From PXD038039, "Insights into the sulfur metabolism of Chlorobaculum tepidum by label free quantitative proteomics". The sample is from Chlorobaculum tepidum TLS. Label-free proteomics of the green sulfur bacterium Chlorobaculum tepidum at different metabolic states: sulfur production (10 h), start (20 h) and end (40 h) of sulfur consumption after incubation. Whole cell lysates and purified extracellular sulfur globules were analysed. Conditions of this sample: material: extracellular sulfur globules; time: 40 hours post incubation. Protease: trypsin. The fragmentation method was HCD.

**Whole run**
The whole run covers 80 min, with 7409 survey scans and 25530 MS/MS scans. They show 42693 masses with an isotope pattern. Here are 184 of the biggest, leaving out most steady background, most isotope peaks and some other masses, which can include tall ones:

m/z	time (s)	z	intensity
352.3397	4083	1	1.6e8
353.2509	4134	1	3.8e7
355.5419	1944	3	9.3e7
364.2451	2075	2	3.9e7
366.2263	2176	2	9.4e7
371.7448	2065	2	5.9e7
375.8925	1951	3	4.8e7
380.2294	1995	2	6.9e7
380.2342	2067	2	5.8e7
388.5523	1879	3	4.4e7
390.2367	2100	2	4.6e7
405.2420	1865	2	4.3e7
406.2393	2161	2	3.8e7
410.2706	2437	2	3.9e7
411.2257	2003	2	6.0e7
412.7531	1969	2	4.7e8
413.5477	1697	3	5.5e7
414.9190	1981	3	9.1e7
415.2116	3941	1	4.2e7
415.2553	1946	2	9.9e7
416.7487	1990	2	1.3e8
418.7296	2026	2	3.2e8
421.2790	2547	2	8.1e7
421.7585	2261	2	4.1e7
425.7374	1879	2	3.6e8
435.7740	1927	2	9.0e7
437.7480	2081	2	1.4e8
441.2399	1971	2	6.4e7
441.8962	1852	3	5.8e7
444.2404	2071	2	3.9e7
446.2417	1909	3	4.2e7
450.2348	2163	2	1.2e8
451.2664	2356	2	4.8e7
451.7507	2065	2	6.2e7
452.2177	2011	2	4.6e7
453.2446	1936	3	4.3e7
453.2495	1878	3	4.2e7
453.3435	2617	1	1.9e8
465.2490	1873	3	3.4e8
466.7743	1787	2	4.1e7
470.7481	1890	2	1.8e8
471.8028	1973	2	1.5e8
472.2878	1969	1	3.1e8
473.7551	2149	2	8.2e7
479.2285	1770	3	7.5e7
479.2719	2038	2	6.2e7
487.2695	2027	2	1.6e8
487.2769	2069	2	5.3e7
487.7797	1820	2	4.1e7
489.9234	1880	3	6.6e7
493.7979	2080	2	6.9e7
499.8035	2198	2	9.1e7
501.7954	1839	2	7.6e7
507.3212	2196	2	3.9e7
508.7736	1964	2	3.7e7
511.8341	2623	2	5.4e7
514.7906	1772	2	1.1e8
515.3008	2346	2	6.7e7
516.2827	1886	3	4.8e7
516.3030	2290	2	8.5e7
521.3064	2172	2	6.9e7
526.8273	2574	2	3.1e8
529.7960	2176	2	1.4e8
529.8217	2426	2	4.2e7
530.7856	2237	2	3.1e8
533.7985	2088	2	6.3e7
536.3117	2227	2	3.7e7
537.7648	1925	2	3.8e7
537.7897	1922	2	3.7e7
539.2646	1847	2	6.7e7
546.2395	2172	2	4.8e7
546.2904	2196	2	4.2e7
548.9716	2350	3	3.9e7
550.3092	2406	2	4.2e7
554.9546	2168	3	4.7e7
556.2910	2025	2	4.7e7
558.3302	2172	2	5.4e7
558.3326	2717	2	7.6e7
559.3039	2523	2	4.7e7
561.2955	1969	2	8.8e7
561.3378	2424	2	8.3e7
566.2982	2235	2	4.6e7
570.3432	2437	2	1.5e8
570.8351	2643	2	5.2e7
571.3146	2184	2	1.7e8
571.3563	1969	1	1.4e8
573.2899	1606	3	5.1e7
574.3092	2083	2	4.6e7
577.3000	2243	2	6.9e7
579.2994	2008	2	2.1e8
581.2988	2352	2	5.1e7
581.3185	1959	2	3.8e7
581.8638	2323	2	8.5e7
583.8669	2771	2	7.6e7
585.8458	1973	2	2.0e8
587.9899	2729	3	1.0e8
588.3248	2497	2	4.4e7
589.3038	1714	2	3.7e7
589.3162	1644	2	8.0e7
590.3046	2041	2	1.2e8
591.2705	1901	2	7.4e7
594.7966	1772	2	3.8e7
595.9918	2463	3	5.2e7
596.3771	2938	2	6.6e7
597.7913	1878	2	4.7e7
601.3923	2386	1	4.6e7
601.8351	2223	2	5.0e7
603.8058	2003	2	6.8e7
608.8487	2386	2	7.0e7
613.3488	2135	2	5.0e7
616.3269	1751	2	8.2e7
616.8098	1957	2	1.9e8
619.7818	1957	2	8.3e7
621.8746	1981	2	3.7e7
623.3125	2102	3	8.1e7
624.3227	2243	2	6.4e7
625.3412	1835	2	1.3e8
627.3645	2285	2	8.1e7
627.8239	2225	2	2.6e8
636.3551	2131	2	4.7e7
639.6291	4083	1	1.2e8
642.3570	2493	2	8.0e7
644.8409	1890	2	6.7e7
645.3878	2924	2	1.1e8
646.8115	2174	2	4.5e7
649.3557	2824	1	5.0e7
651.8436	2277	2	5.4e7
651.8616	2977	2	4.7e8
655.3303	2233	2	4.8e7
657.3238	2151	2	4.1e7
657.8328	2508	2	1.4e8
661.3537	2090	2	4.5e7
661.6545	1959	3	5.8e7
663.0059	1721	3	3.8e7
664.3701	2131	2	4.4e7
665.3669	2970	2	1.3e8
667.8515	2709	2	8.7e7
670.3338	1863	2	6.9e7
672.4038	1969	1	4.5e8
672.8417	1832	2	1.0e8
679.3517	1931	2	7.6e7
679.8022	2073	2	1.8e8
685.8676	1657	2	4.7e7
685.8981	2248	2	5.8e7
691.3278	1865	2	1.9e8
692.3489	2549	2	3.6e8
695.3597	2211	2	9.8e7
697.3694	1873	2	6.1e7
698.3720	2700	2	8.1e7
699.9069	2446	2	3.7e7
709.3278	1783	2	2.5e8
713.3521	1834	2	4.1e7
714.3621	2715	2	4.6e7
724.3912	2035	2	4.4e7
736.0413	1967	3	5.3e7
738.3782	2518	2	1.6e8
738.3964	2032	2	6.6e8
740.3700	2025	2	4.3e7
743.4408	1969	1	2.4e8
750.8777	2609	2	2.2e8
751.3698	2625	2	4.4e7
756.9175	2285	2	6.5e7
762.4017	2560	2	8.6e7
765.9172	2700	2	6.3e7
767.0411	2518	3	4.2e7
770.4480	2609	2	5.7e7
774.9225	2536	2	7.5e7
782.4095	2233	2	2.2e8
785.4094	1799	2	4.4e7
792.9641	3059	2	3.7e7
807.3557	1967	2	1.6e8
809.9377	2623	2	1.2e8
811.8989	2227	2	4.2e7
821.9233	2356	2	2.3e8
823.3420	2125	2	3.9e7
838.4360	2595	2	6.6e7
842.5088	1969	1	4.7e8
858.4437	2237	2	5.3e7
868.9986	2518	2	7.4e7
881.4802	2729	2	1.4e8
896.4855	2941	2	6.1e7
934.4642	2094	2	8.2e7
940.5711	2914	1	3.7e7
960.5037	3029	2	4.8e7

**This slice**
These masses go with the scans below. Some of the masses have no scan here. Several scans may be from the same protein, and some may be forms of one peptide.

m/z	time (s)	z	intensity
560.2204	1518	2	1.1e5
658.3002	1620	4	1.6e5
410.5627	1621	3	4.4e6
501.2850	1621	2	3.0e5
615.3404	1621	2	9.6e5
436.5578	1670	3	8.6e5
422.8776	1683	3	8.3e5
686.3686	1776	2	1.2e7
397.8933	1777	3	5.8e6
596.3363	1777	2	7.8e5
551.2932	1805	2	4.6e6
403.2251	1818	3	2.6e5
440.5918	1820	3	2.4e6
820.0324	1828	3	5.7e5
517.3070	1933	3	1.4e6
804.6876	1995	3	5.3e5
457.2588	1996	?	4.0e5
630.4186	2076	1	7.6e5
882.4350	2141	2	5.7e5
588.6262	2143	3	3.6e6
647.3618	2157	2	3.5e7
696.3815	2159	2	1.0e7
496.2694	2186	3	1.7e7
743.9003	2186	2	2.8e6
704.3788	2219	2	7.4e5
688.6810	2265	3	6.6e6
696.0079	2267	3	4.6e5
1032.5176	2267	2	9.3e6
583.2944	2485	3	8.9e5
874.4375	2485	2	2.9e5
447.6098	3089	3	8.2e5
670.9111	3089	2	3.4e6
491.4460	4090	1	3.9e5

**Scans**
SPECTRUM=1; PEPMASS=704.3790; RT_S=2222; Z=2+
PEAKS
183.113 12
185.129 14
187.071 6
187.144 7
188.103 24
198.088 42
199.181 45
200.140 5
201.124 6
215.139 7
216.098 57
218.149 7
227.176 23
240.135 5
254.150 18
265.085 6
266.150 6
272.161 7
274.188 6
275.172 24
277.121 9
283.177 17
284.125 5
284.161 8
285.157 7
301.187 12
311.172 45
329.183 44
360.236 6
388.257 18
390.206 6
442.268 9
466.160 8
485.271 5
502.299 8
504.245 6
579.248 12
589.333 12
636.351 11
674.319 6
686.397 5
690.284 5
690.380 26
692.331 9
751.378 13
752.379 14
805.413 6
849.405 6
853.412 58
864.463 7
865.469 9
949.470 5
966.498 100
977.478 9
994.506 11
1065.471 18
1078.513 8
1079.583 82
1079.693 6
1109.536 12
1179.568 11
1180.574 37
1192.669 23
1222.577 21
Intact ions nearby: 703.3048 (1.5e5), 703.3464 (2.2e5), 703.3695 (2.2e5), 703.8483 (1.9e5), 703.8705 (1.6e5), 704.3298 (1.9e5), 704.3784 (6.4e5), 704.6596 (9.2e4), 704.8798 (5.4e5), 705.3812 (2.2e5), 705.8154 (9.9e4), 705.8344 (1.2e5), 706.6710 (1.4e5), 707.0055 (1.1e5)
Peak labels:
218.149  y(2)
275.172  y(3)
388.257  y(4)
502.299  y(5)
589.333  y(6)
690.380  y(7)
853.412  y(8)
966.498  y(9)
1079.583  y(10)
1192.669  y(11)
216.098  b(2)
329.183  b(3)
442.268  b(4)
200.140  y(2)-H2O
201.124  y(2)-NH3
485.271  y(5)-NH3
949.470  y(9)-NH3
198.088  b(2)-H2O
311.172  b(3)-H2O
188.103  a(2)
301.187  a(3)
187.144  int TI-CO
199.181  int II-CO
215.139  int TI
227.176  int II
265.085  int M(+31.99)T
277.121  int IM(+31.99)
285.157  int NIG
390.206  int IIM(+31.99)
466.160  int M(+31.99)TSN
Candidate peptides:
* NTIIIM(+31.99)TSNIGAK [highly likely]

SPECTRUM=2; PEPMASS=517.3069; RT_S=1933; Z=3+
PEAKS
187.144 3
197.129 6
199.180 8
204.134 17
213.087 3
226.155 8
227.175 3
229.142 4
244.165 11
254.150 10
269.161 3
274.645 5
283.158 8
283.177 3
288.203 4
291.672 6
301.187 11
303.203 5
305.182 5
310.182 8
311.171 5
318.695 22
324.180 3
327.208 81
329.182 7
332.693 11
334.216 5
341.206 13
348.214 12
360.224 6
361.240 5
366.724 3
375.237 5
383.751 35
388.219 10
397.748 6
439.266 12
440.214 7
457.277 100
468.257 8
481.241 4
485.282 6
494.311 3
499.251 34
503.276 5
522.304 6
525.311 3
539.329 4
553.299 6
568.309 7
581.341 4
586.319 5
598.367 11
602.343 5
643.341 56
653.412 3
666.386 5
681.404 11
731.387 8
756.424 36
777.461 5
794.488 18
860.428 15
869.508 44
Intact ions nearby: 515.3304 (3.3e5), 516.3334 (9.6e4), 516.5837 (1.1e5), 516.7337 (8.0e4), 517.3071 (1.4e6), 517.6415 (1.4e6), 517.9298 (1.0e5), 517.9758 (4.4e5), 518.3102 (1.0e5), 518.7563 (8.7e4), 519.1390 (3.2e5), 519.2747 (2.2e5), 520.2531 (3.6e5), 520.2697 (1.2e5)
Peak labels:
204.134  y(2)
303.203  y(3)
360.224  y(4)
457.277  y(5)
229.142  y(5)++
586.319  y(6)
643.341  y(7)
756.424  y(8)
869.508  y(9)
485.282  b(4)
291.672  b(5)++
681.404  b(6)
341.206  b(6)++
794.488  b(7)
397.748  b(7)++
568.309  y(6)-H2O
468.257  b(4)-NH3
283.158  b(5)-NH3++
332.693  b(6)-NH3++
777.461  b(7)-NH3
653.412  a(6)
197.129  int PV
199.180  int LI-CO
227.175  int LI
254.150  int PGV
311.171  int NPV
Candidate peptides:
* KKNNPVLIGEPGVGK [almost certain]

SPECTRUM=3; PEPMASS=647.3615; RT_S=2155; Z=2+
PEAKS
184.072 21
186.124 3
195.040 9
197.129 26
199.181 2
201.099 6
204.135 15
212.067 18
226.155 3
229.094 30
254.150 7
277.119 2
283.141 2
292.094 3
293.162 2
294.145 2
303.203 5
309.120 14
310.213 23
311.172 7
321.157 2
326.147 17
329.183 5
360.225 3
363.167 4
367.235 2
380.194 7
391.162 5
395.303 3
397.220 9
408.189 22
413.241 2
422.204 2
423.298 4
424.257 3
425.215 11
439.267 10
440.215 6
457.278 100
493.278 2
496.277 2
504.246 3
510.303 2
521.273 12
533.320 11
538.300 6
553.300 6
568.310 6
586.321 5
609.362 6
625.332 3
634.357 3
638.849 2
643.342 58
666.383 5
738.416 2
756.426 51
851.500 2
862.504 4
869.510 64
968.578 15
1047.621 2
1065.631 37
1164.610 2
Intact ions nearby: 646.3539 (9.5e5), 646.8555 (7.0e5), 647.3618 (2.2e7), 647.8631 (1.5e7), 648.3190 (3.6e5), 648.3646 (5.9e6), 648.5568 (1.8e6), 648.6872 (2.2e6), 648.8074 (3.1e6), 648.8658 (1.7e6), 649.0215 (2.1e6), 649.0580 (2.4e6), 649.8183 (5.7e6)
Relative to scan 2, this peptide measures about 256.19 Da lighter. Recurring here: that scan's y(2), y(3), y(4), y(5), y(6), y(7), y(8) and y(9). Shifted by that mass: scan 2's b(4) to 229.094 (b(2) here), b(6) to 425.215 (b(4) here), b(7) to 538.300 (b(5) here).
Peak labels:
204.135  y(2)
303.203  y(3)
360.225  y(4)
457.278  y(5)
586.321  y(6)
643.342  y(7)
756.426  y(8)
869.510  y(9)
968.578  y(10)
1065.631  y(11)
533.320  y(11)++
229.094  b(2)
326.147  b(3)
425.215  b(4)
538.300  b(5)
186.124  y(2)-H2O
568.310  y(6)-H2O
625.332  y(7)-H2O
738.416  y(8)-H2O
851.500  y(9)-H2O
1047.621  y(11)-H2O
212.067  b(2)-NH3
309.120  b(3)-NH3
408.189  b(4)-NH3
521.273  b(5)-NH3
634.357  b(6)-NH3
201.099  a(2)
397.220  a(4)
510.303  a(5)
638.849  precursor-NH3++
197.129  int PV
254.150  int PGV
310.213  int PVL
311.172  int NPV
413.241  int LIGE
423.298  int PVLI
424.257  int NPVL
609.362  int PVLIGE
Candidate peptides:
* NNPVLIGEPGVGK [almost certain]

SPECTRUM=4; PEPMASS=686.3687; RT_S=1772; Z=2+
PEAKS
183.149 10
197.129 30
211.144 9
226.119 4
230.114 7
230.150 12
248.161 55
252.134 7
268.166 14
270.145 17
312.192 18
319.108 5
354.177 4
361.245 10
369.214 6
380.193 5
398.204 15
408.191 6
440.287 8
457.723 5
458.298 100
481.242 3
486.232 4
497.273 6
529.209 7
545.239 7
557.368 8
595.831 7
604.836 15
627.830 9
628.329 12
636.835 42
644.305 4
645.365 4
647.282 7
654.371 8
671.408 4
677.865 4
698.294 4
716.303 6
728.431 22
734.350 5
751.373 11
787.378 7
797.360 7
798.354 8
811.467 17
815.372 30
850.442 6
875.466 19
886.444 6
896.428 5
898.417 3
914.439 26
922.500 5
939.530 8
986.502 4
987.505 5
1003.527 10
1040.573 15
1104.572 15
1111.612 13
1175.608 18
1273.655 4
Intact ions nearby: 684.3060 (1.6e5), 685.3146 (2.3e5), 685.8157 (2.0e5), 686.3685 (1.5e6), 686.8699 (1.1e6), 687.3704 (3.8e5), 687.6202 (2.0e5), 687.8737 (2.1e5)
Peak labels:
248.161  y(2)
361.245  y(3)
458.298  y(4)
557.368  y(5)
671.408  y(6)
728.431  y(7)
875.466  y(8)
1003.527  y(9)
1104.572  y(10)
1175.608  y(11)
636.835  y(12)++
197.129  b(2)
268.166  b(3)
369.214  b(4)
497.273  b(5)
644.305  b(6)
815.372  b(8)
914.439  b(9)
230.150  y(2)-H2O
440.287  y(4)-H2O
811.467  y(8)-CH4SO
939.530  y(9)-CH4SO
986.502  y(9)-NH3
1040.573  y(10)-CH4SO
1111.612  y(11)-CH4SO
604.836  y(12)-CH4SO++
627.830  y(12)-H2O++
751.373  b(8)-CH4SO
797.360  b(8)-H2O
850.442  b(9)-CH4SO
896.428  b(9)-H2O
787.378  a(8)
886.444  a(9)
654.371  precursor-CH4SO++
183.149  int PL-CO
211.144  int PL
230.114  int TQ
252.134  int PAT-H2O
270.145  int PAT
312.192  int PLT
319.108  int M(+15.99)GN
398.204  int PATQ
545.239  int PATQM(+15.99)
628.329  y(12)-H2O++ 13C
987.505  y(9)-NH3 13C
Candidate peptides:
* VPATQM(+15.99)GNVPLTK [almost certain]

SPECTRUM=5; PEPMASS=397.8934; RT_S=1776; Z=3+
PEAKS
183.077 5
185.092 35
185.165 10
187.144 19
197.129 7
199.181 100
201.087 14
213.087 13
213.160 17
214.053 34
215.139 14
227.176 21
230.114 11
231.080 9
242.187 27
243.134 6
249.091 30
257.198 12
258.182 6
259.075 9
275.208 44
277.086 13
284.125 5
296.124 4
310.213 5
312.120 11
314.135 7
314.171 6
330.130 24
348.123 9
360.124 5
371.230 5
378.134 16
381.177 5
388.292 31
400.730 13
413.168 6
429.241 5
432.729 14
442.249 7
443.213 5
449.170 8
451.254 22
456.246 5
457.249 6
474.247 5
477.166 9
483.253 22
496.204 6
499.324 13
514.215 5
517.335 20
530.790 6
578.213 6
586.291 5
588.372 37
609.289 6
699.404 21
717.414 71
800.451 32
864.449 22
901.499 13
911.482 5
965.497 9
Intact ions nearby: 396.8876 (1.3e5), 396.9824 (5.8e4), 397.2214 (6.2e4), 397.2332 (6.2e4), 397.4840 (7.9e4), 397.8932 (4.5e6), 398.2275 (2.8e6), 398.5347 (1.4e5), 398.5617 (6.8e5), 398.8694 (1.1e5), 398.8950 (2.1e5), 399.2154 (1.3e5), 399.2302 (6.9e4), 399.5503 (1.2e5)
Peak labels:
275.208  y(2)
388.292  y(3)
517.335  y(4)
588.372  y(5)
717.414  y(6)
864.449  y(7)
432.729  y(7)++
965.497  y(8)
483.253  y(8)++
227.176  b(2)
257.198  y(2)-H2O
258.182  y(2)-NH3
499.324  y(4)-H2O
699.404  y(6)-H2O
800.451  y(7)-CH4SO
400.730  y(7)-CH4SO++
901.499  y(8)-CH4SO
451.254  y(8)-CH4SO++
474.247  y(8)-H2O++
530.790  y(9)-H2O++
310.213  b(3)-H2O
457.249  b(4)-H2O
586.291  b(5)-H2O
199.181  a(2)
183.077  int EA-H2O
187.144  int LT-CO
197.129  int LT-H2O
201.087  int EA
215.139  int LT
231.080  int TM(+15.99)-H2O
242.187  int LK
243.134  int EL
249.091  int TM(+15.99)
259.075  int M(+15.99)E-H2O
277.086  int M(+15.99)E
312.120  int EAE-H2O
314.171  int AEL
330.130  int EAE
348.123  int M(+15.99)EA
360.124  int TM(+15.99)E-H2O
371.230  int ELK
378.134  int TM(+15.99)E
443.213  int EAEL
449.170  int TM(+15.99)EA
477.166  int M(+15.99)EAE
Candidate peptides:
* LLTM(+15.99)EAELKK [almost certain]

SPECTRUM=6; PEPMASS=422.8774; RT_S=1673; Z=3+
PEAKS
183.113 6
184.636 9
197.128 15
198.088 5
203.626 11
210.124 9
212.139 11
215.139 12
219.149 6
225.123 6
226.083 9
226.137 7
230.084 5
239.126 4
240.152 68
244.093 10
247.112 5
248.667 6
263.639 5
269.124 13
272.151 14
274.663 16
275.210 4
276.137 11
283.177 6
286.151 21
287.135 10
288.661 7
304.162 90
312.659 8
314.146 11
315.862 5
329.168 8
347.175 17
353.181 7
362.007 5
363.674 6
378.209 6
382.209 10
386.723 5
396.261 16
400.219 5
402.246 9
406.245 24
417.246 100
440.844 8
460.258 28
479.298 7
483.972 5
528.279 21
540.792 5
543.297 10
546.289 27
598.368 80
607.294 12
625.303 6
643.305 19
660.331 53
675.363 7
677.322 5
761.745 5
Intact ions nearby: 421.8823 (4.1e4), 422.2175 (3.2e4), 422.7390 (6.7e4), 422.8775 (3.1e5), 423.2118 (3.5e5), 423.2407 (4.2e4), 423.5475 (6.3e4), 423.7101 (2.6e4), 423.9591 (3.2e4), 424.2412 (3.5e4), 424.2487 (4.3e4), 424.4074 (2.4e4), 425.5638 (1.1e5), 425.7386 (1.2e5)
Peak labels:
304.162  y(2)
417.246  y(3)
546.289  y(4)
660.331  y(5)
276.137  b(2)
347.175  b(3)
460.258  b(4)
607.294  b(5)
286.151  y(2)-H2O
287.135  y(2)-NH3
400.219  y(3)-NH3
528.279  y(4)-H2O
643.305  y(5)-NH3
212.139  b(2)-CH4SO
283.177  b(3)-CH4SO
329.168  b(3)-H2O
396.261  b(4)-CH4SO
543.297  b(5)-CH4SO
226.083  int NE-H2O
244.093  int NE
Candidate peptides:
* M(+15.99)KALM(+15.99)NELER [almost certain]

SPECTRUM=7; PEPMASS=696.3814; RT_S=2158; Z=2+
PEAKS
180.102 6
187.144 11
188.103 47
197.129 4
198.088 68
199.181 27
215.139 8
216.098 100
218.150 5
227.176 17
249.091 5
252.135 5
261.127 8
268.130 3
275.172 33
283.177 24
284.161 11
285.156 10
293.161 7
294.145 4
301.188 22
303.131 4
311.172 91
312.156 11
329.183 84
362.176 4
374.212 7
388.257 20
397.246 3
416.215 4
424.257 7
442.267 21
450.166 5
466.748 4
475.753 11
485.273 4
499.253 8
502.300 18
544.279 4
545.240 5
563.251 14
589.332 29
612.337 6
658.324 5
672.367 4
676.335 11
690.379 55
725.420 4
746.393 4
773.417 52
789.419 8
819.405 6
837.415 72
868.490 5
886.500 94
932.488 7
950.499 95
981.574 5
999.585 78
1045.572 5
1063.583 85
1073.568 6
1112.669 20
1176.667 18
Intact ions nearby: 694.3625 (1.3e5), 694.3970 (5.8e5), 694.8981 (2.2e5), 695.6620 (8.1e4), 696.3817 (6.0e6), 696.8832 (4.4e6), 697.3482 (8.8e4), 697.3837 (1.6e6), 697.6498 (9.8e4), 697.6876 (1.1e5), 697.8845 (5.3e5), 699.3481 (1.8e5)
Against scan 1, the neutral mass is about 16.00 Da lighter. Shared peaks include that scan's b(3), b(4), y(2), y(3), y(4), y(5), y(6) and y(7). Shifted by that mass: scan 1's y(8) to 837.415, y(9) to 950.499, y(10) to 1063.583, y(11) to 1176.667.
Peak labels:
218.150  y(2)
275.172  y(3)
388.257  y(4)
502.300  y(5)
589.332  y(6)
690.379  y(7)
837.415  y(8)
950.499  y(9)
475.753  y(9)++
1063.583  y(10)
1176.667  y(11)
216.098  b(2)
329.183  b(3)
442.267  b(4)
485.273  y(5)-NH3
672.367  y(7)-H2O
773.417  y(8)-CH4SO
819.405  y(8)-H2O
886.500  y(9)-CH4SO
932.488  y(9)-H2O
466.748  y(9)-H2O++
999.585  y(10)-CH4SO
1045.572  y(10)-H2O
1112.669  y(11)-CH4SO
198.088  b(2)-H2O
311.172  b(3)-H2O
312.156  b(3)-NH3
424.257  b(4)-H2O
188.103  a(2)
301.188  a(3)
187.144  int TI-CO
197.129  int TI-H2O
199.181  int II-CO
215.139  int TI
227.176  int II
249.091  int M(+15.99)T
261.127  int IM(+15.99)
285.156  int NIG
303.131  int TSN
362.176  int IM(+15.99)T
374.212  int IIM(+15.99)
416.215  int TSNI
450.166  int M(+15.99)TSN
Candidate peptides:
* NTIIIM(+15.99)TSNIGAK [almost certain]

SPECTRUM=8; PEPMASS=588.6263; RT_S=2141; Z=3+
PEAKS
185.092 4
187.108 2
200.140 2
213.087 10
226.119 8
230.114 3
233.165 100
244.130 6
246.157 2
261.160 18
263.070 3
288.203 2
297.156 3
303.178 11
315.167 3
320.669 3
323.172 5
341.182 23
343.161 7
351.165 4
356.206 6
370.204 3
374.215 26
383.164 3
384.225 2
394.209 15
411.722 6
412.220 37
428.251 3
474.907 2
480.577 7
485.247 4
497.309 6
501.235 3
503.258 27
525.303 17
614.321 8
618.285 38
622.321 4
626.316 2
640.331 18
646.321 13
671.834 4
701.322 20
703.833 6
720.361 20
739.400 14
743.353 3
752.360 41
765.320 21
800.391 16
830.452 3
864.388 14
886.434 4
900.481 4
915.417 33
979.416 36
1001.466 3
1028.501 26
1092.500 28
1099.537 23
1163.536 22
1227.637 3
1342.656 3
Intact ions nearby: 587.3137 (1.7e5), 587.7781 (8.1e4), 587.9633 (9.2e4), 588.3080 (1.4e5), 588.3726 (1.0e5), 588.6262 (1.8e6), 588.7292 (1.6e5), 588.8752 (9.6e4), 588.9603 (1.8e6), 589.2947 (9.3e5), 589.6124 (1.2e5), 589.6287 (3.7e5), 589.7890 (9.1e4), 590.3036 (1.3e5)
Peak labels:
246.157  y(2)
303.178  y(3)
374.215  y(4)
503.258  y(5)
618.285  y(6)
765.320  y(7)
383.164  y(7)++
864.388  y(8)
979.416  y(9)
1092.500  y(10)
1163.536  y(11)
646.321  y(12)++
703.833  y(13)++
752.360  y(14)++
261.160  b(2)
900.481  b(8)
356.206  y(4)-H2O
485.247  y(5)-H2O
701.322  y(7)-CH4SO
351.165  y(7)-CH4SO++
915.417  y(9)-CH4SO
1028.501  y(10)-CH4SO
1099.537  y(11)-CH4SO
1227.637  y(12)-CH4SO
614.321  y(12)-CH4SO++
1342.656  y(13)-CH4SO
671.834  y(13)-CH4SO++
720.361  y(14)-CH4SO++
743.353  y(14)-H2O++
800.391  y(15)-NH3++
384.225  b(7)-H2O++
233.165  a(2)
185.092  int PD-CO
200.140  int KA
213.087  int PD
244.130  int DK
263.070  int M(+15.99)D
315.167  int DKA
341.182  int PDK
412.220  int PDKA
428.251  int DKAI
525.303  int PDKAI
640.331  int PDKAID
Candidate peptides:
* FLPDKAIDVM(+15.99)DEAGAR [almost certain]

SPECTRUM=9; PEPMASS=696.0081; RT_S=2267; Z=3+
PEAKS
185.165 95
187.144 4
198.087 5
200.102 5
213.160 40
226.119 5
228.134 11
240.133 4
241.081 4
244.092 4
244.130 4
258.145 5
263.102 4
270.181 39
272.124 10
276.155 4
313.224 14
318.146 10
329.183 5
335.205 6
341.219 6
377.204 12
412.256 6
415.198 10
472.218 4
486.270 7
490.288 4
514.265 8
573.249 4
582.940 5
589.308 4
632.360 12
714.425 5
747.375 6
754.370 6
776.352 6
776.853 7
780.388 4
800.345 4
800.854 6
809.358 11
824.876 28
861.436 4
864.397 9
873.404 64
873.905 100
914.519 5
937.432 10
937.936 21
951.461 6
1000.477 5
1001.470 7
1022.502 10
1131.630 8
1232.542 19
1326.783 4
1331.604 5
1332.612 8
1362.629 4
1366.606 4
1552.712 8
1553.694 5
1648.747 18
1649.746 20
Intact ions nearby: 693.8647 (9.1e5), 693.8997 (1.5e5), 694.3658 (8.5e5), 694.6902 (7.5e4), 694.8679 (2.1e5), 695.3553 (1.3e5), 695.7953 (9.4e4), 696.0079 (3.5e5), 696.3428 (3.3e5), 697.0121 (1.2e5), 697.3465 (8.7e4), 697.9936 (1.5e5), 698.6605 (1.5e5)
Peak labels:
276.155  y(2)
377.204  y(3)
490.288  y(4)
861.436  y(8)
1232.542  y(11)
1331.604  y(12)
776.352  y(14)++
1648.747  y(15)
824.876  y(15)++
873.404  y(16)++
937.432  y(18)++
213.160  b(2)
270.181  b(3)
341.219  b(4)
258.145  y(2)-H2O
329.183  y(6)-H2O++
864.397  y(16)-H2O++
185.165  a(2)
313.224  a(4)
226.119  int GAP
228.134  int VGA
244.092  int EGG
318.146  int PGY
415.198  int PPGY
514.265  int PPGYV
776.853  y(14)++ 13C
873.905  y(16)++ 13C
937.936  y(18)++ 13C
1649.746  y(15) 13C
Candidate peptides:
* LVGAPPGYVGYEEGGQLTEK, carrying a sodium ion in place of a proton (+21.982 Da) at an undetermined site [highly likely]

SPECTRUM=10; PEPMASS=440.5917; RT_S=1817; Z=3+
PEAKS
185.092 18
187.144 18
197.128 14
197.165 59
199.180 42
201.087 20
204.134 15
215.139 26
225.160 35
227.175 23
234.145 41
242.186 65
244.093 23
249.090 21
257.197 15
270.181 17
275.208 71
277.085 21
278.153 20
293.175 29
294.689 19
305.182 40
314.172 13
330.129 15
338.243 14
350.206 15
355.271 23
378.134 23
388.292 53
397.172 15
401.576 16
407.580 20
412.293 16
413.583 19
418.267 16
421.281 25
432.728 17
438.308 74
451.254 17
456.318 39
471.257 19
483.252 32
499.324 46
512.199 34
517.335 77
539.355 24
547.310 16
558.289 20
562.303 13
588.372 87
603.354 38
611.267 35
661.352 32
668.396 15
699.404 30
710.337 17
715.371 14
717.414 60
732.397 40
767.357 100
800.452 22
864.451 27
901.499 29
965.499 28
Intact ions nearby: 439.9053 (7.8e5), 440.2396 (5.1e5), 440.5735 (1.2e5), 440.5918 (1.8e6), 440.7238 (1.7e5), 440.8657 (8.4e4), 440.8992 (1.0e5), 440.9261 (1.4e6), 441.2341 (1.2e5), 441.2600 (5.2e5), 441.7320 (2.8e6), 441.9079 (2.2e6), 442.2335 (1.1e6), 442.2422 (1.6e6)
Against scan 5, the neutral mass is about 128.09 Da heavier. Recurring here: that scan's y(3), y(4), y(5), y(6), y(7), y(7)++, y(8) and y(8)++. Shifted by that mass: scan 5's b(2) to 355.271 (b(3) here).
Peak labels:
275.208  y(2)
388.292  y(3)
517.335  y(4)
588.372  y(5)
294.689  y(5)++
717.414  y(6)
864.451  y(7)
432.728  y(7)++
965.499  y(8)
483.252  y(8)++
242.186  b(2)
355.271  b(3)
456.318  b(4)
603.354  b(5)
732.397  b(6)
257.197  y(2)-H2O
499.324  y(4)-H2O
699.404  y(6)-H2O
350.206  y(6)-H2O++
800.452  y(7)-CH4SO
901.499  y(8)-CH4SO
451.254  y(8)-CH4SO++
225.160  b(2)-NH3
338.243  b(3)-NH3
438.308  b(4)-H2O
539.355  b(5)-CH4SO
293.175  b(5)-H2O++
668.396  b(6)-CH4SO
715.371  b(6)-NH3
187.144  int LT-CO
197.128  int LT-H2O
199.180  int LL-CO
201.087  int EA
215.139  int LT
227.175  int LL
249.090  int TM(+15.99)
277.085  int M(+15.99)E
314.172  int AEL
330.129  int EAE
378.134  int TM(+15.99)E
Candidate peptides:
* KLLTM(+15.99)EAELKK [almost certain]
Probably mixed in: KLNDSVNELASK, 3+, precursor 439.91. Ions: y(2) 234.145, y(3) 305.182, y(4) 418.267, b(4) 471.257, y(5) 547.310, b(5) 558.289, y(6) 661.352

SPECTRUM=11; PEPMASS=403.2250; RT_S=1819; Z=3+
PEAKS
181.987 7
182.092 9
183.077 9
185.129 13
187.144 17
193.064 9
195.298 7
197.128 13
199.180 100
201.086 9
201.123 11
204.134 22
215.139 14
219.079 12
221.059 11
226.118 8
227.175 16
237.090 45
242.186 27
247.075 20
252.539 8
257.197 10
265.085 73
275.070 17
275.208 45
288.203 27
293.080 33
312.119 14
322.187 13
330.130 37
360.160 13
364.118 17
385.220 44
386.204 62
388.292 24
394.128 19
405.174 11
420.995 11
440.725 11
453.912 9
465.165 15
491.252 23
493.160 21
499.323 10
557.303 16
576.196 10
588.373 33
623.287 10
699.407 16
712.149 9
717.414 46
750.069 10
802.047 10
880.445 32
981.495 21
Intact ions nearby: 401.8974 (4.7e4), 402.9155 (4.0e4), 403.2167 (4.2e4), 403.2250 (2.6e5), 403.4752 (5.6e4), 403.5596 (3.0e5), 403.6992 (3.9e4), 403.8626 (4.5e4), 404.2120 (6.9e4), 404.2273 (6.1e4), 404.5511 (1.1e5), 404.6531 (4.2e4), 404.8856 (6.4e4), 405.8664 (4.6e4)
Relative to scan 5, the neutral mass is about 15.99 Da heavier. The peaks in common include scan 5's b(2), y(2), y(3), y(5) and y(6). Moved by the same mass, divided by the ion's charge: that scan's y(7) to 880.445, y(7)++ to 440.725, y(8) to 981.495.
Peak labels:
275.208  y(2)
388.292  y(3)
588.373  y(5)
717.414  y(6)
880.445  y(7)
440.725  y(7)++
981.495  y(8)
227.175  b(2)
491.252  b(4)
257.197  y(2)-H2O
499.323  y(4)-H2O
699.407  y(6)-H2O
199.180  a(2)
312.119  int EAE-H2O
330.130  int EAE
364.118  int M(+31.99)EA
394.128  int TM(+31.99)E
465.165  int TM(+31.99)EA
493.160  int M(+31.99)EAE
Candidate peptides:
* LLTM(+31.99)EAELKK [highly likely]

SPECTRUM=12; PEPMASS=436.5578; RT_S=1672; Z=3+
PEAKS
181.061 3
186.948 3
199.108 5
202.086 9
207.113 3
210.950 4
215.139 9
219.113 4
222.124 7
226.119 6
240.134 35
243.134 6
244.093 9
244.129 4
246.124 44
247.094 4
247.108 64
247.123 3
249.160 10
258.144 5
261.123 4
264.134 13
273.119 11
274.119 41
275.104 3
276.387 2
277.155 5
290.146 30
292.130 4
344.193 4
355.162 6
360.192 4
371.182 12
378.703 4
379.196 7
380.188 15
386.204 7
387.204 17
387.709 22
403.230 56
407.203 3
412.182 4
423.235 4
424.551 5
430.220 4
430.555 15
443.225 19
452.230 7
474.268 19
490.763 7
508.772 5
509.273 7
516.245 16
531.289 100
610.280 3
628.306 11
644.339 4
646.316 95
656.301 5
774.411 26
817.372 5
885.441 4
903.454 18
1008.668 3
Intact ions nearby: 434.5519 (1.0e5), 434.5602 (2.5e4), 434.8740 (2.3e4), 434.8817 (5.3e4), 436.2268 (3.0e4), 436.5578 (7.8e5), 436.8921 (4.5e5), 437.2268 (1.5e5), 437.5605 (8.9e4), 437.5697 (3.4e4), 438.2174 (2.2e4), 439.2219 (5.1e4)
Peak labels:
290.146  y(2)
403.230  y(3)
474.268  y(4)
531.289  y(5)
646.316  y(6)
774.411  y(7)
387.709  y(7)++
903.454  y(8)
452.230  y(8)++
508.772  y(9)++
292.130  b(2)
273.119  y(2)-NH3
386.204  y(3)-NH3
628.306  y(6)-H2O
378.703  y(7)-H2O++
379.196  y(7)-NH3++
885.441  y(8)-H2O
443.225  y(8)-H2O++
274.119  b(2)-H2O
275.104  b(2)-NH3
387.204  b(3)-H2O
516.245  b(4)-H2O
644.339  b(5)-H2O
380.188  b(6)-H2O++
817.372  b(7)-NH3
264.134  a(2)
430.555  precursor-H2O+++
215.139  int IE-CO
240.134  int EK-H2O
243.134  int IE
244.093  int DGA
244.129  int KD
249.160  int YI-CO
258.144  int EK
277.155  int YI
Candidate peptides:
* QYIEKDGALDR [almost certain]

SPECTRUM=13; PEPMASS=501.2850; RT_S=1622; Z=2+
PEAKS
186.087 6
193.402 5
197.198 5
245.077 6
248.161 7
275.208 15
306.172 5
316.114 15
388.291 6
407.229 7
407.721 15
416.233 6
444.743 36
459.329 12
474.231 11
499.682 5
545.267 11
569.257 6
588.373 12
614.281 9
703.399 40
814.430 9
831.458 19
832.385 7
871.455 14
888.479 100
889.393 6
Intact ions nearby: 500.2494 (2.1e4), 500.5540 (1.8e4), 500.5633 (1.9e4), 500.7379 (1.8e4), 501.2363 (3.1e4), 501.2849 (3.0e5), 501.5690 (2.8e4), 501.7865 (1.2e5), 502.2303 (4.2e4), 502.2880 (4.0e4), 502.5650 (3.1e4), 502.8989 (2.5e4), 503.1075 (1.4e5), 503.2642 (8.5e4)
Peak labels:
275.208  y(2)
388.291  y(3)
459.329  y(4)
588.373  y(5)
703.399  y(6)
831.458  y(7)
416.233  y(7)++
888.479  y(8)
444.743  y(8)++
614.281  b(6)
814.430  y(7)-NH3
407.229  y(7)-H2O++
407.721  y(7)-NH3++
871.455  y(8)-NH3
186.087  int GQ
245.077  int DE
316.114  int DEA
Candidate peptides:
* IGQDEAIKK [almost certain]

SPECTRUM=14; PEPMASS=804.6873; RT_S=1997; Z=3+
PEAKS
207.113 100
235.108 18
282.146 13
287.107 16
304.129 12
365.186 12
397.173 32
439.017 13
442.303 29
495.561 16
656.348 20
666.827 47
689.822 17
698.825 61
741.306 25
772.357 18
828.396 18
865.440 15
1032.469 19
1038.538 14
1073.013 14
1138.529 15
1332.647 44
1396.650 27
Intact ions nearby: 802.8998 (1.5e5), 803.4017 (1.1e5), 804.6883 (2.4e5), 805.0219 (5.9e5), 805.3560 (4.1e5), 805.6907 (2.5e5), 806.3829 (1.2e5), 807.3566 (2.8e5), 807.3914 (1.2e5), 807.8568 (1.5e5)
Peak labels:
365.186  y(3)
656.348  y(5)
828.396  y(7)
1396.650  y(13)
698.825  y(13)++
235.108  b(2)
865.440  y(8)-CH4SO
1332.647  y(13)-CH4SO
666.827  y(13)-CH4SO++
689.822  y(13)-H2O++
304.129  b(3)-H2O
207.113  a(2)
282.146  int PPS
397.173  int PPSD
Candidate peptides:
* SFSTGGGM(+15.99)GFAPPSDATGDYKAM(+15.99)K [about even]

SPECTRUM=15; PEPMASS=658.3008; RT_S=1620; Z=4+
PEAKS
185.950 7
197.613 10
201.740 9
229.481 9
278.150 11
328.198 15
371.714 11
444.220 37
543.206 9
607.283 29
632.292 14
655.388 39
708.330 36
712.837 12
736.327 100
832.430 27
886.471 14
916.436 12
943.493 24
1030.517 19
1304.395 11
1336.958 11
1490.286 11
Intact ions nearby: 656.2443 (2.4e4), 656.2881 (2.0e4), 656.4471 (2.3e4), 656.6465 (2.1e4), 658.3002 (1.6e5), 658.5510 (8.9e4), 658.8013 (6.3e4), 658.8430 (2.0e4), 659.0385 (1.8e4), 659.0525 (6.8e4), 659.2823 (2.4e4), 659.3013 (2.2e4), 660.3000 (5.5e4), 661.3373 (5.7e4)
Peak labels:
655.388  y(6)
328.198  y(6)++
371.714  y(7)++
886.471  y(9)
943.493  y(10)
712.837  y(15)++
632.292  y(19)+++
444.220  b(4)
607.283  b(5)
736.327  b(6)
708.330  a(6)
Candidate peptides:
* RSEAYEPPM(+15.99)EGSYSSGSGSPARPSK [more likely than not]
* RSEAYEP(+15.99)PMEGSYSSGSGSPARPSK [less likely]
* RSEAYEPP(+15.99)MEGSYSSGSGSPARPSK [less likely]

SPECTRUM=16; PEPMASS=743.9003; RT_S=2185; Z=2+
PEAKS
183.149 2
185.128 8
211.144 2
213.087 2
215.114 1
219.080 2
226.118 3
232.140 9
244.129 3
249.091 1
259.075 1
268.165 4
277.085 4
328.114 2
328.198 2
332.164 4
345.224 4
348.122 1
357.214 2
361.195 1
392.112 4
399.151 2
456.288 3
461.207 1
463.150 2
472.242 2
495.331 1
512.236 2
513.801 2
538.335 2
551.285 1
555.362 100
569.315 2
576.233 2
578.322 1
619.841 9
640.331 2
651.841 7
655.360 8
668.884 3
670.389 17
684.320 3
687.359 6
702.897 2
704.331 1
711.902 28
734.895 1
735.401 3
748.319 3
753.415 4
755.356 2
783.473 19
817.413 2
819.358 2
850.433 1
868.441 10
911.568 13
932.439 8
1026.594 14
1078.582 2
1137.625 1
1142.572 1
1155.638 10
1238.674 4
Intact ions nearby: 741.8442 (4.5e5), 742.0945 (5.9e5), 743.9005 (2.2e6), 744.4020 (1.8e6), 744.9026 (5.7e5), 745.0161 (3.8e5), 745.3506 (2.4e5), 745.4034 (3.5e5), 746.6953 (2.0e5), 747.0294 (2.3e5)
Peak labels:
232.140  y(2)
345.224  y(3)
555.362  y(5)
670.389  y(6)
783.473  y(7)
911.568  y(8)
456.288  y(8)++
1026.594  y(9)
513.801  y(9)++
1155.638  y(10)
578.322  y(10)++
651.841  y(11)++
687.359  y(12)++
185.128  b(2)
332.164  b(3)
461.207  b(4)
576.233  b(5)
704.331  b(6)
817.413  b(7)
932.439  b(8)
1142.572  b(10)
215.114  y(2)-NH3
328.198  y(3)-NH3
538.335  y(5)-NH3
1137.625  y(10)-H2O
569.315  y(10)-H2O++
1238.674  y(11)-CH4SO
619.841  y(11)-CH4SO++
655.360  y(12)-CH4SO++
268.165  b(3)-CH4SO
512.236  b(5)-CH4SO
640.331  b(6)-CH4SO
753.415  b(7)-CH4SO
868.441  b(8)-CH4SO
1078.582  b(10)-CH4SO
711.902  precursor-CH4SO++
734.895  precursor-H2O++
183.149  int PI-CO
211.144  int PI
213.087  int DP
219.080  int AM(+15.99)
244.129  int DK
249.091  int M(+15.99)E-CO
259.075  int M(+15.99)E-H2O
277.085  int M(+15.99)E
348.122  int AM(+15.99)E
357.214  int DKL
392.112  int M(+15.99)ED
463.150  int AM(+15.99)ED
472.242  int DKLD
Candidate peptides:
* LAM(+15.99)EDKLDPIIGR [almost certain]

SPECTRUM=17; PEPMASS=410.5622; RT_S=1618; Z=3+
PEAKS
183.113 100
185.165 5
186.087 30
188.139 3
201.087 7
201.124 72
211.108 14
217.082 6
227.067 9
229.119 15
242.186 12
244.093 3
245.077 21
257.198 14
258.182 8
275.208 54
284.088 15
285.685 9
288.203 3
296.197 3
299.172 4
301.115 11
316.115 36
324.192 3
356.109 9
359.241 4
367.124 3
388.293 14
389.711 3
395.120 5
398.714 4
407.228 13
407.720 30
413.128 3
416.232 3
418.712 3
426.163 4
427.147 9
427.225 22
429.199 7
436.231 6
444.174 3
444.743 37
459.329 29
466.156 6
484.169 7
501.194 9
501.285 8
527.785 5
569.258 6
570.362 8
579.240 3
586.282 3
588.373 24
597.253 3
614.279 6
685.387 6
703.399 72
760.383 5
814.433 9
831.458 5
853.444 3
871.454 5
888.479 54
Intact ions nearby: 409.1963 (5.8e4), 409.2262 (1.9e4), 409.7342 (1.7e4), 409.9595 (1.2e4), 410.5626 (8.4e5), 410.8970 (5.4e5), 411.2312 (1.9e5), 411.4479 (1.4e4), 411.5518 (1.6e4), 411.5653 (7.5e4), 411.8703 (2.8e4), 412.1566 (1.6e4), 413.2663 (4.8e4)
Relative to scan 13, this peptide measures about 228.11 Da heavier. The two peak together, so the shorter may have broken off the longer in the ion source. The peaks in common include scan 13's y(3), y(4), y(5), y(6), y(7), y(7)++, y(8) and y(8)++.
Peak labels:
275.208  y(2)
388.293  y(3)
459.329  y(4)
588.373  y(5)
703.399  y(6)
831.458  y(7)
416.232  y(7)++
888.479  y(8)
444.743  y(8)++
501.285  y(9)++
229.119  b(2)
257.198  y(2)-H2O
258.182  y(2)-NH3
570.362  y(5)-H2O
285.685  y(5)-H2O++
685.387  y(6)-H2O
814.433  y(7)-NH3
407.228  y(7)-H2O++
407.720  y(7)-NH3++
871.454  y(8)-NH3
436.231  y(8)-NH3++
211.108  b(2)-H2O
324.192  b(3)-H2O
201.124  a(2)
186.087  int GQ
201.087  int EA
217.082  int DE-CO
227.067  int DE-H2O
242.186  int IK
244.093  int QD
245.077  int DE
299.172  int IGQ
301.115  int GQD
316.115  int DEA
429.199  int DEAI
444.174  int QDEA
Candidate peptides:
* EVIGQDEAIKK [almost certain]

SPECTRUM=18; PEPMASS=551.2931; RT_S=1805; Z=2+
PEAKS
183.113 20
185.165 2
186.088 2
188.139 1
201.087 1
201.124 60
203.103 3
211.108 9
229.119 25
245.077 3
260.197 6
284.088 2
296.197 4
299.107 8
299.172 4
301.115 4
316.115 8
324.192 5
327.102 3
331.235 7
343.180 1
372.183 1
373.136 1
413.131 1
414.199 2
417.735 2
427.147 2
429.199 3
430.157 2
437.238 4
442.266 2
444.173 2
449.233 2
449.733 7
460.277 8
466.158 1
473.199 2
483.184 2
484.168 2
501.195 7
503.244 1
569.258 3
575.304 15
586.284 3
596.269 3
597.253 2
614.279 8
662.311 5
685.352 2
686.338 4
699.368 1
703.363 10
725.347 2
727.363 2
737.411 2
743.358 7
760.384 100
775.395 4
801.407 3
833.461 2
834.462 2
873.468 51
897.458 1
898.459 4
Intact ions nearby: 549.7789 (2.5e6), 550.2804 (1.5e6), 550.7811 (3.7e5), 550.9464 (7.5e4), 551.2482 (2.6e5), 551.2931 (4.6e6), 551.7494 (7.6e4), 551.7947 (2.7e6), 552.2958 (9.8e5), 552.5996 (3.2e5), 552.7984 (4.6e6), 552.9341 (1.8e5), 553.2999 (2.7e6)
Relative to scan 17, this peptide measures about 128.09 Da lighter. The peaks in common include scan 17's b(2). Shifted by that mass: scan 17's y(3) to 260.197 (y(2) here), y(4) to 331.235 (y(3) here), y(5) to 460.277 (y(4) here), y(6) to 575.304 (y(5) here), y(7) to 703.363 (y(6) here).
Peak labels:
260.197  y(2)
331.235  y(3)
460.277  y(4)
575.304  y(5)
703.363  y(6)
760.384  y(7)
873.468  y(8)
437.238  y(8)++
229.119  b(2)
442.266  y(4)-H2O
685.352  y(6)-H2O
686.338  y(6)-NH3
343.180  y(6)-H2O++
743.358  y(7)-NH3
372.183  y(7)-NH3++
211.108  b(2)-H2O
324.192  b(3)-H2O
201.124  a(2)
186.088  int GQ
201.087  int EA
245.077  int DE
299.172  int IGQ
301.115  int GQD
316.115  int DEA
373.136  int QDE
414.199  int IGQD
429.199  int DEAI
430.157  int GQDE
444.173  int QDEA
Candidate peptides:
* EVIGQDEAIK [almost certain]

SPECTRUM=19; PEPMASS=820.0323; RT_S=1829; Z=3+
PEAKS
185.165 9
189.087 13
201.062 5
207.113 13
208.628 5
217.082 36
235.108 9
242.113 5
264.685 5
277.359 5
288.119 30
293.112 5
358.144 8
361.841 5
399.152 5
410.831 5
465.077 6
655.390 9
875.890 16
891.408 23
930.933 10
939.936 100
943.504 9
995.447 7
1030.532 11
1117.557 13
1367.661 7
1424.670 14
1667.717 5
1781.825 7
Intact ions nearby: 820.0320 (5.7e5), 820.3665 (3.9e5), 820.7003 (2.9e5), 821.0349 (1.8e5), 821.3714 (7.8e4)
Peak labels:
655.390  y(6)
943.504  y(10)
1030.532  y(11)
1117.557  y(12)
1367.661  y(14)
1424.670  y(15)
1781.825  y(18)
891.408  y(18)++
939.936  y(19)++
217.082  b(2)
288.119  b(3)
1667.717  y(17)-NH3
930.933  y(19)-H2O++
995.447  y(20)-H2O++
189.087  a(2)
207.113  int AY-CO
235.108  int AY
242.113  int GSP
293.112  int YE
358.144  int PME
Candidate peptides:
* SEAYEPPMEGSYSSGSGSPARPSK [highly likely]

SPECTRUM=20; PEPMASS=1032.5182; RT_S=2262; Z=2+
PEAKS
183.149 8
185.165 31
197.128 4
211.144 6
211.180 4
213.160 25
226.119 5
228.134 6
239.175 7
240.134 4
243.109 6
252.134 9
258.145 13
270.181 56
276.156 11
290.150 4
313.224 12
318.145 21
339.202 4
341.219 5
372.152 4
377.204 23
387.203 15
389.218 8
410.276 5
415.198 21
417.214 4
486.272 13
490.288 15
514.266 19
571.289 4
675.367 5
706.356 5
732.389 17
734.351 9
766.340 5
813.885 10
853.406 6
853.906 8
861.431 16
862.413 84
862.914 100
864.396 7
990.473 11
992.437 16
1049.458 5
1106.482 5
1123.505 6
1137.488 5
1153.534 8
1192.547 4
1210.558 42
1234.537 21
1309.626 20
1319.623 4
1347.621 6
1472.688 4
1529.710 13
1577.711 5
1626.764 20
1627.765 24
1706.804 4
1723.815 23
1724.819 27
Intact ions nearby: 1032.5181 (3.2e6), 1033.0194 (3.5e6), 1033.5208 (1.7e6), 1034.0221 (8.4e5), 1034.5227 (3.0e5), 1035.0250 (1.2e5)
Relative to scan 9, the neutral mass is about 21.98 Da lighter. Recurring here: that scan's b(2), b(3), b(4), y(2), y(3), y(4) and y(8). Moved by the same mass, divided by the ion's charge: scan 9's y(11) to 1210.558, y(12) to 1309.626, y(15) to 1626.764, y(15)++ to 813.885, y(16)++ to 862.413.
Peak labels:
276.156  y(2)
377.204  y(3)
490.288  y(4)
675.367  y(6)
732.389  y(7)
861.431  y(8)
990.473  y(9)
1153.534  y(10)
1210.558  y(11)
1309.626  y(12)
1472.688  y(13)
1529.710  y(14)
1626.764  y(15)
813.885  y(15)++
1723.815  y(16)
862.413  y(16)++
213.160  b(2)
270.181  b(3)
341.219  b(4)
258.145  y(2)-H2O
1192.547  y(11)-H2O
1706.804  y(16)-NH3
853.406  y(16)-H2O++
853.906  y(16)-NH3++
185.165  a(2)
313.224  a(4)
226.119  int GAP
228.134  int VGA
243.109  int GGQ
252.134  int PPG
318.145  int PGY
372.152  int EGGQ
415.198  int PPGY
417.214  int PGYV
514.266  int PPGYV
571.289  int PPGYVG
862.914  y(16)++ 13C
1627.765  y(15) 13C
1724.819  y(16) 13C
Candidate peptides:
* LVGAPPGYVGYEEGGQLTEK [almost certain]

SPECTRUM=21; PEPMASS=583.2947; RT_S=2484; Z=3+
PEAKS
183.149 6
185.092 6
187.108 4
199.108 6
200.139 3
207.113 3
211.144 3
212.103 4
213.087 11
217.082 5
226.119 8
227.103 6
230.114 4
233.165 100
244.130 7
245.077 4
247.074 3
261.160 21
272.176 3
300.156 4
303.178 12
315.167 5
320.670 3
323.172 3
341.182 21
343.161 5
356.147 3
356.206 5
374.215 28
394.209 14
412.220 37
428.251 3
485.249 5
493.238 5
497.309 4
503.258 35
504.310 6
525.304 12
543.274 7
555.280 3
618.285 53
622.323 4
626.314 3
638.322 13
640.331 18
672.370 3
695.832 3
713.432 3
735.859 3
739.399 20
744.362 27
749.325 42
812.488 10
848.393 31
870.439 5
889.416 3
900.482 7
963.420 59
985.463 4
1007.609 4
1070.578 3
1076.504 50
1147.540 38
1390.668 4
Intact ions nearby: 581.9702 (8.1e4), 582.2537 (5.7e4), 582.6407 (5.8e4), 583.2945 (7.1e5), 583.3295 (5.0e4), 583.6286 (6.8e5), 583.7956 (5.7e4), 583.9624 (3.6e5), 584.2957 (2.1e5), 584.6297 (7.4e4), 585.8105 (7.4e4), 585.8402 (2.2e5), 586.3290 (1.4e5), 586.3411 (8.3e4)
Relative to scan 8, this peptide measures about 15.99 Da lighter. Recurring here: that scan's b(2), b(8), y(3), y(4), y(5) and y(6). Shifted by that mass: scan 8's y(7) to 749.325, y(8) to 848.393, y(9) to 963.420, y(10) to 1076.504, y(11) to 1147.540.
Peak labels:
303.178  y(3)
374.215  y(4)
503.258  y(5)
618.285  y(6)
749.325  y(7)
848.393  y(8)
963.420  y(9)
1076.504  y(10)
1147.540  y(11)
638.322  y(12)++
1390.668  y(13)
695.832  y(13)++
744.362  y(14)++
261.160  b(2)
672.370  b(6)
900.482  b(8)
356.206  y(4)-H2O
485.249  y(5)-H2O
233.165  a(2)
183.149  int LP-CO
185.092  int PD-CO
200.139  int KA
211.144  int LP
213.087  int PD
217.082  int DE-CO
244.130  int DK
245.077  int DE
247.074  int MD
300.156  int AID
315.167  int DKA
341.182  int PDK
412.220  int PDKA
428.251  int DKAI
525.304  int PDKAI
640.331  int PDKAID
Candidate peptides:
* FLPDKAIDVMDEAGAR [almost certain]

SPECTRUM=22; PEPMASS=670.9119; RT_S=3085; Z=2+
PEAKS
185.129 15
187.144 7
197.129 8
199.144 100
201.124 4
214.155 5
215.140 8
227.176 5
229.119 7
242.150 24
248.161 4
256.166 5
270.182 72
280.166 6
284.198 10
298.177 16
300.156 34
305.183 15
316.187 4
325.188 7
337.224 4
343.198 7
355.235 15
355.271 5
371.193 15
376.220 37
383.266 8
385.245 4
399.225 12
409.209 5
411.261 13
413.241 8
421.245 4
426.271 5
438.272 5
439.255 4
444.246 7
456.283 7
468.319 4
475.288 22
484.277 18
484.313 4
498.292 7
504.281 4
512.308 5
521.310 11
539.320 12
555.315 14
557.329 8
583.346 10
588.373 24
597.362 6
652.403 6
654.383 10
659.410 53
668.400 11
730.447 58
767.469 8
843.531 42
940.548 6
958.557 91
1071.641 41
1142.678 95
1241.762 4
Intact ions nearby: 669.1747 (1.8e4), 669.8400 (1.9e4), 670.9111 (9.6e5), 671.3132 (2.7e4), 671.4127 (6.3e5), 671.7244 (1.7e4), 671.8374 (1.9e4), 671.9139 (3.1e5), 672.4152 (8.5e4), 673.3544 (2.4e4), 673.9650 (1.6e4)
Peak labels:
248.161  y(2)
305.183  y(3)
376.220  y(4)
475.288  y(5)
588.373  y(6)
659.410  y(7)
730.447  y(8)
843.531  y(9)
958.557  y(10)
1071.641  y(11)
1142.678  y(12)
199.144  b(2)
270.182  b(3)
383.266  b(4)
498.292  b(5)
940.548  y(10)-H2O
355.271  a(4)
185.129  int AL
201.124  int LD-CO
229.119  int LD
256.166  int LAA
284.198  int VAL
300.156  int ALD
355.235  int AALV
371.193  int DLAA
399.225  int VALD
413.241  int ALDL
Candidate peptides:
* VVALDLAALVAGTK [almost certain]

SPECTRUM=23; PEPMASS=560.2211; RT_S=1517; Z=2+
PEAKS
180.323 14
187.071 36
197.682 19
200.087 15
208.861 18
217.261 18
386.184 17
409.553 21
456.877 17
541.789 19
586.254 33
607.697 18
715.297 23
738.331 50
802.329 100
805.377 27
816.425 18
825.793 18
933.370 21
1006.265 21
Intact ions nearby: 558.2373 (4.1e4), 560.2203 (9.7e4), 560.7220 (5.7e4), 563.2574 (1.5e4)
Peak labels:
586.254  y(4)
715.297  y(5)
802.329  y(6)
933.370  y(7)
187.071  b(2)
738.331  y(6)-CH4SO
Candidate peptides:
* ADMSEYM(+15.99)EK [almost certain]

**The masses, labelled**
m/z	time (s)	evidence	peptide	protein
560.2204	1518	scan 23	ADMSEYM(+15.99)EK	clpC
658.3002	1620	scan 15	RSEAYEPPM(+15.99)EGSYSSGSGSPARPSK (site uncertain)	clpC
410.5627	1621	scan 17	EVIGQDEAIKK	clpC
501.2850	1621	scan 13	IGQDEAIKK	clpC
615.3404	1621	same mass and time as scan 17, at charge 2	EVIGQDEAIKK	clpC
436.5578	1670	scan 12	QYIEKDGALDR	clpC
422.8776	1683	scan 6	M(+15.99)KALM(+15.99)NELER	clpC
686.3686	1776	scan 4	VPATQM(+15.99)GNVPLTK	clpC
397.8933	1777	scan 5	LLTM(+15.99)EAELKK	clpC
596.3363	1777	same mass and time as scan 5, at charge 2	LLTM(+15.99)EAELKK	clpC
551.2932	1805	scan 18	EVIGQDEAIK	clpC
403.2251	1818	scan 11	LLTM(+31.99)EAELKK	clpC
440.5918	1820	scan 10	KLLTM(+15.99)EAELKK	clpC
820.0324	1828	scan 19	SEAYEPPMEGSYSSGSGSPARPSK	clpC
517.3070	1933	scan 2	KKNNPVLIGEPGVGK	clpC
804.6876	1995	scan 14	SFSTGGGM(+15.99)GFAPPSDATGDYKAM(+15.99)K (uncertain)	clpC, if the peptide is right
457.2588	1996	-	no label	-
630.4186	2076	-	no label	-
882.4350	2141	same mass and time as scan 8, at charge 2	FLPDKAIDVM(+15.99)DEAGAR	clpC
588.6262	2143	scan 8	FLPDKAIDVM(+15.99)DEAGAR	clpC
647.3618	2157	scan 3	NNPVLIGEPGVGK	clpC
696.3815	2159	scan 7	NTIIIM(+15.99)TSNIGAK	clpC
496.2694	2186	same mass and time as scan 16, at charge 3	LAM(+15.99)EDKLDPIIGR	clpC
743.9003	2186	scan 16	LAM(+15.99)EDKLDPIIGR	clpC
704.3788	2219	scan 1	NTIIIM(+31.99)TSNIGAK	clpC
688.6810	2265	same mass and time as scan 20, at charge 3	LVGAPPGYVGYEEGGQLTEK	clpC
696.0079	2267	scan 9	LVGAPPGYVGYEEGGQLTEK and a sodium ion in place of a proton (+21.982 Da), position not fixed by the fragments	clpC
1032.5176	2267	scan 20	LVGAPPGYVGYEEGGQLTEK	clpC
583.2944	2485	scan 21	FLPDKAIDVMDEAGAR	clpC
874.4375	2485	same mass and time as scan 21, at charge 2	FLPDKAIDVMDEAGAR	clpC
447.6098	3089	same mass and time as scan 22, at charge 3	VVALDLAALVAGTK	clpC
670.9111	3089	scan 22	VVALDLAALVAGTK	clpC
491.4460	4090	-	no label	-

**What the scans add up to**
- Scans 1, 2, 3, 4, 5, 6, 7, 8, 9, 10, 11, 12, 13, 15, 16, 17, 18, 19, 20, 21, 22 and 23: 18 peptides of ATP-dependent Clp protease, ATP-binding subunit ClpC (clpC, Q8KFX9). These scans cover residues 71-83, 146-170, 195-207, 222-236, 261-274, 283-292, 344-354, 408-423, 520-541, 594-602, 608-627 and 673-685 of its 854 residues. Scan 14 may belong here too.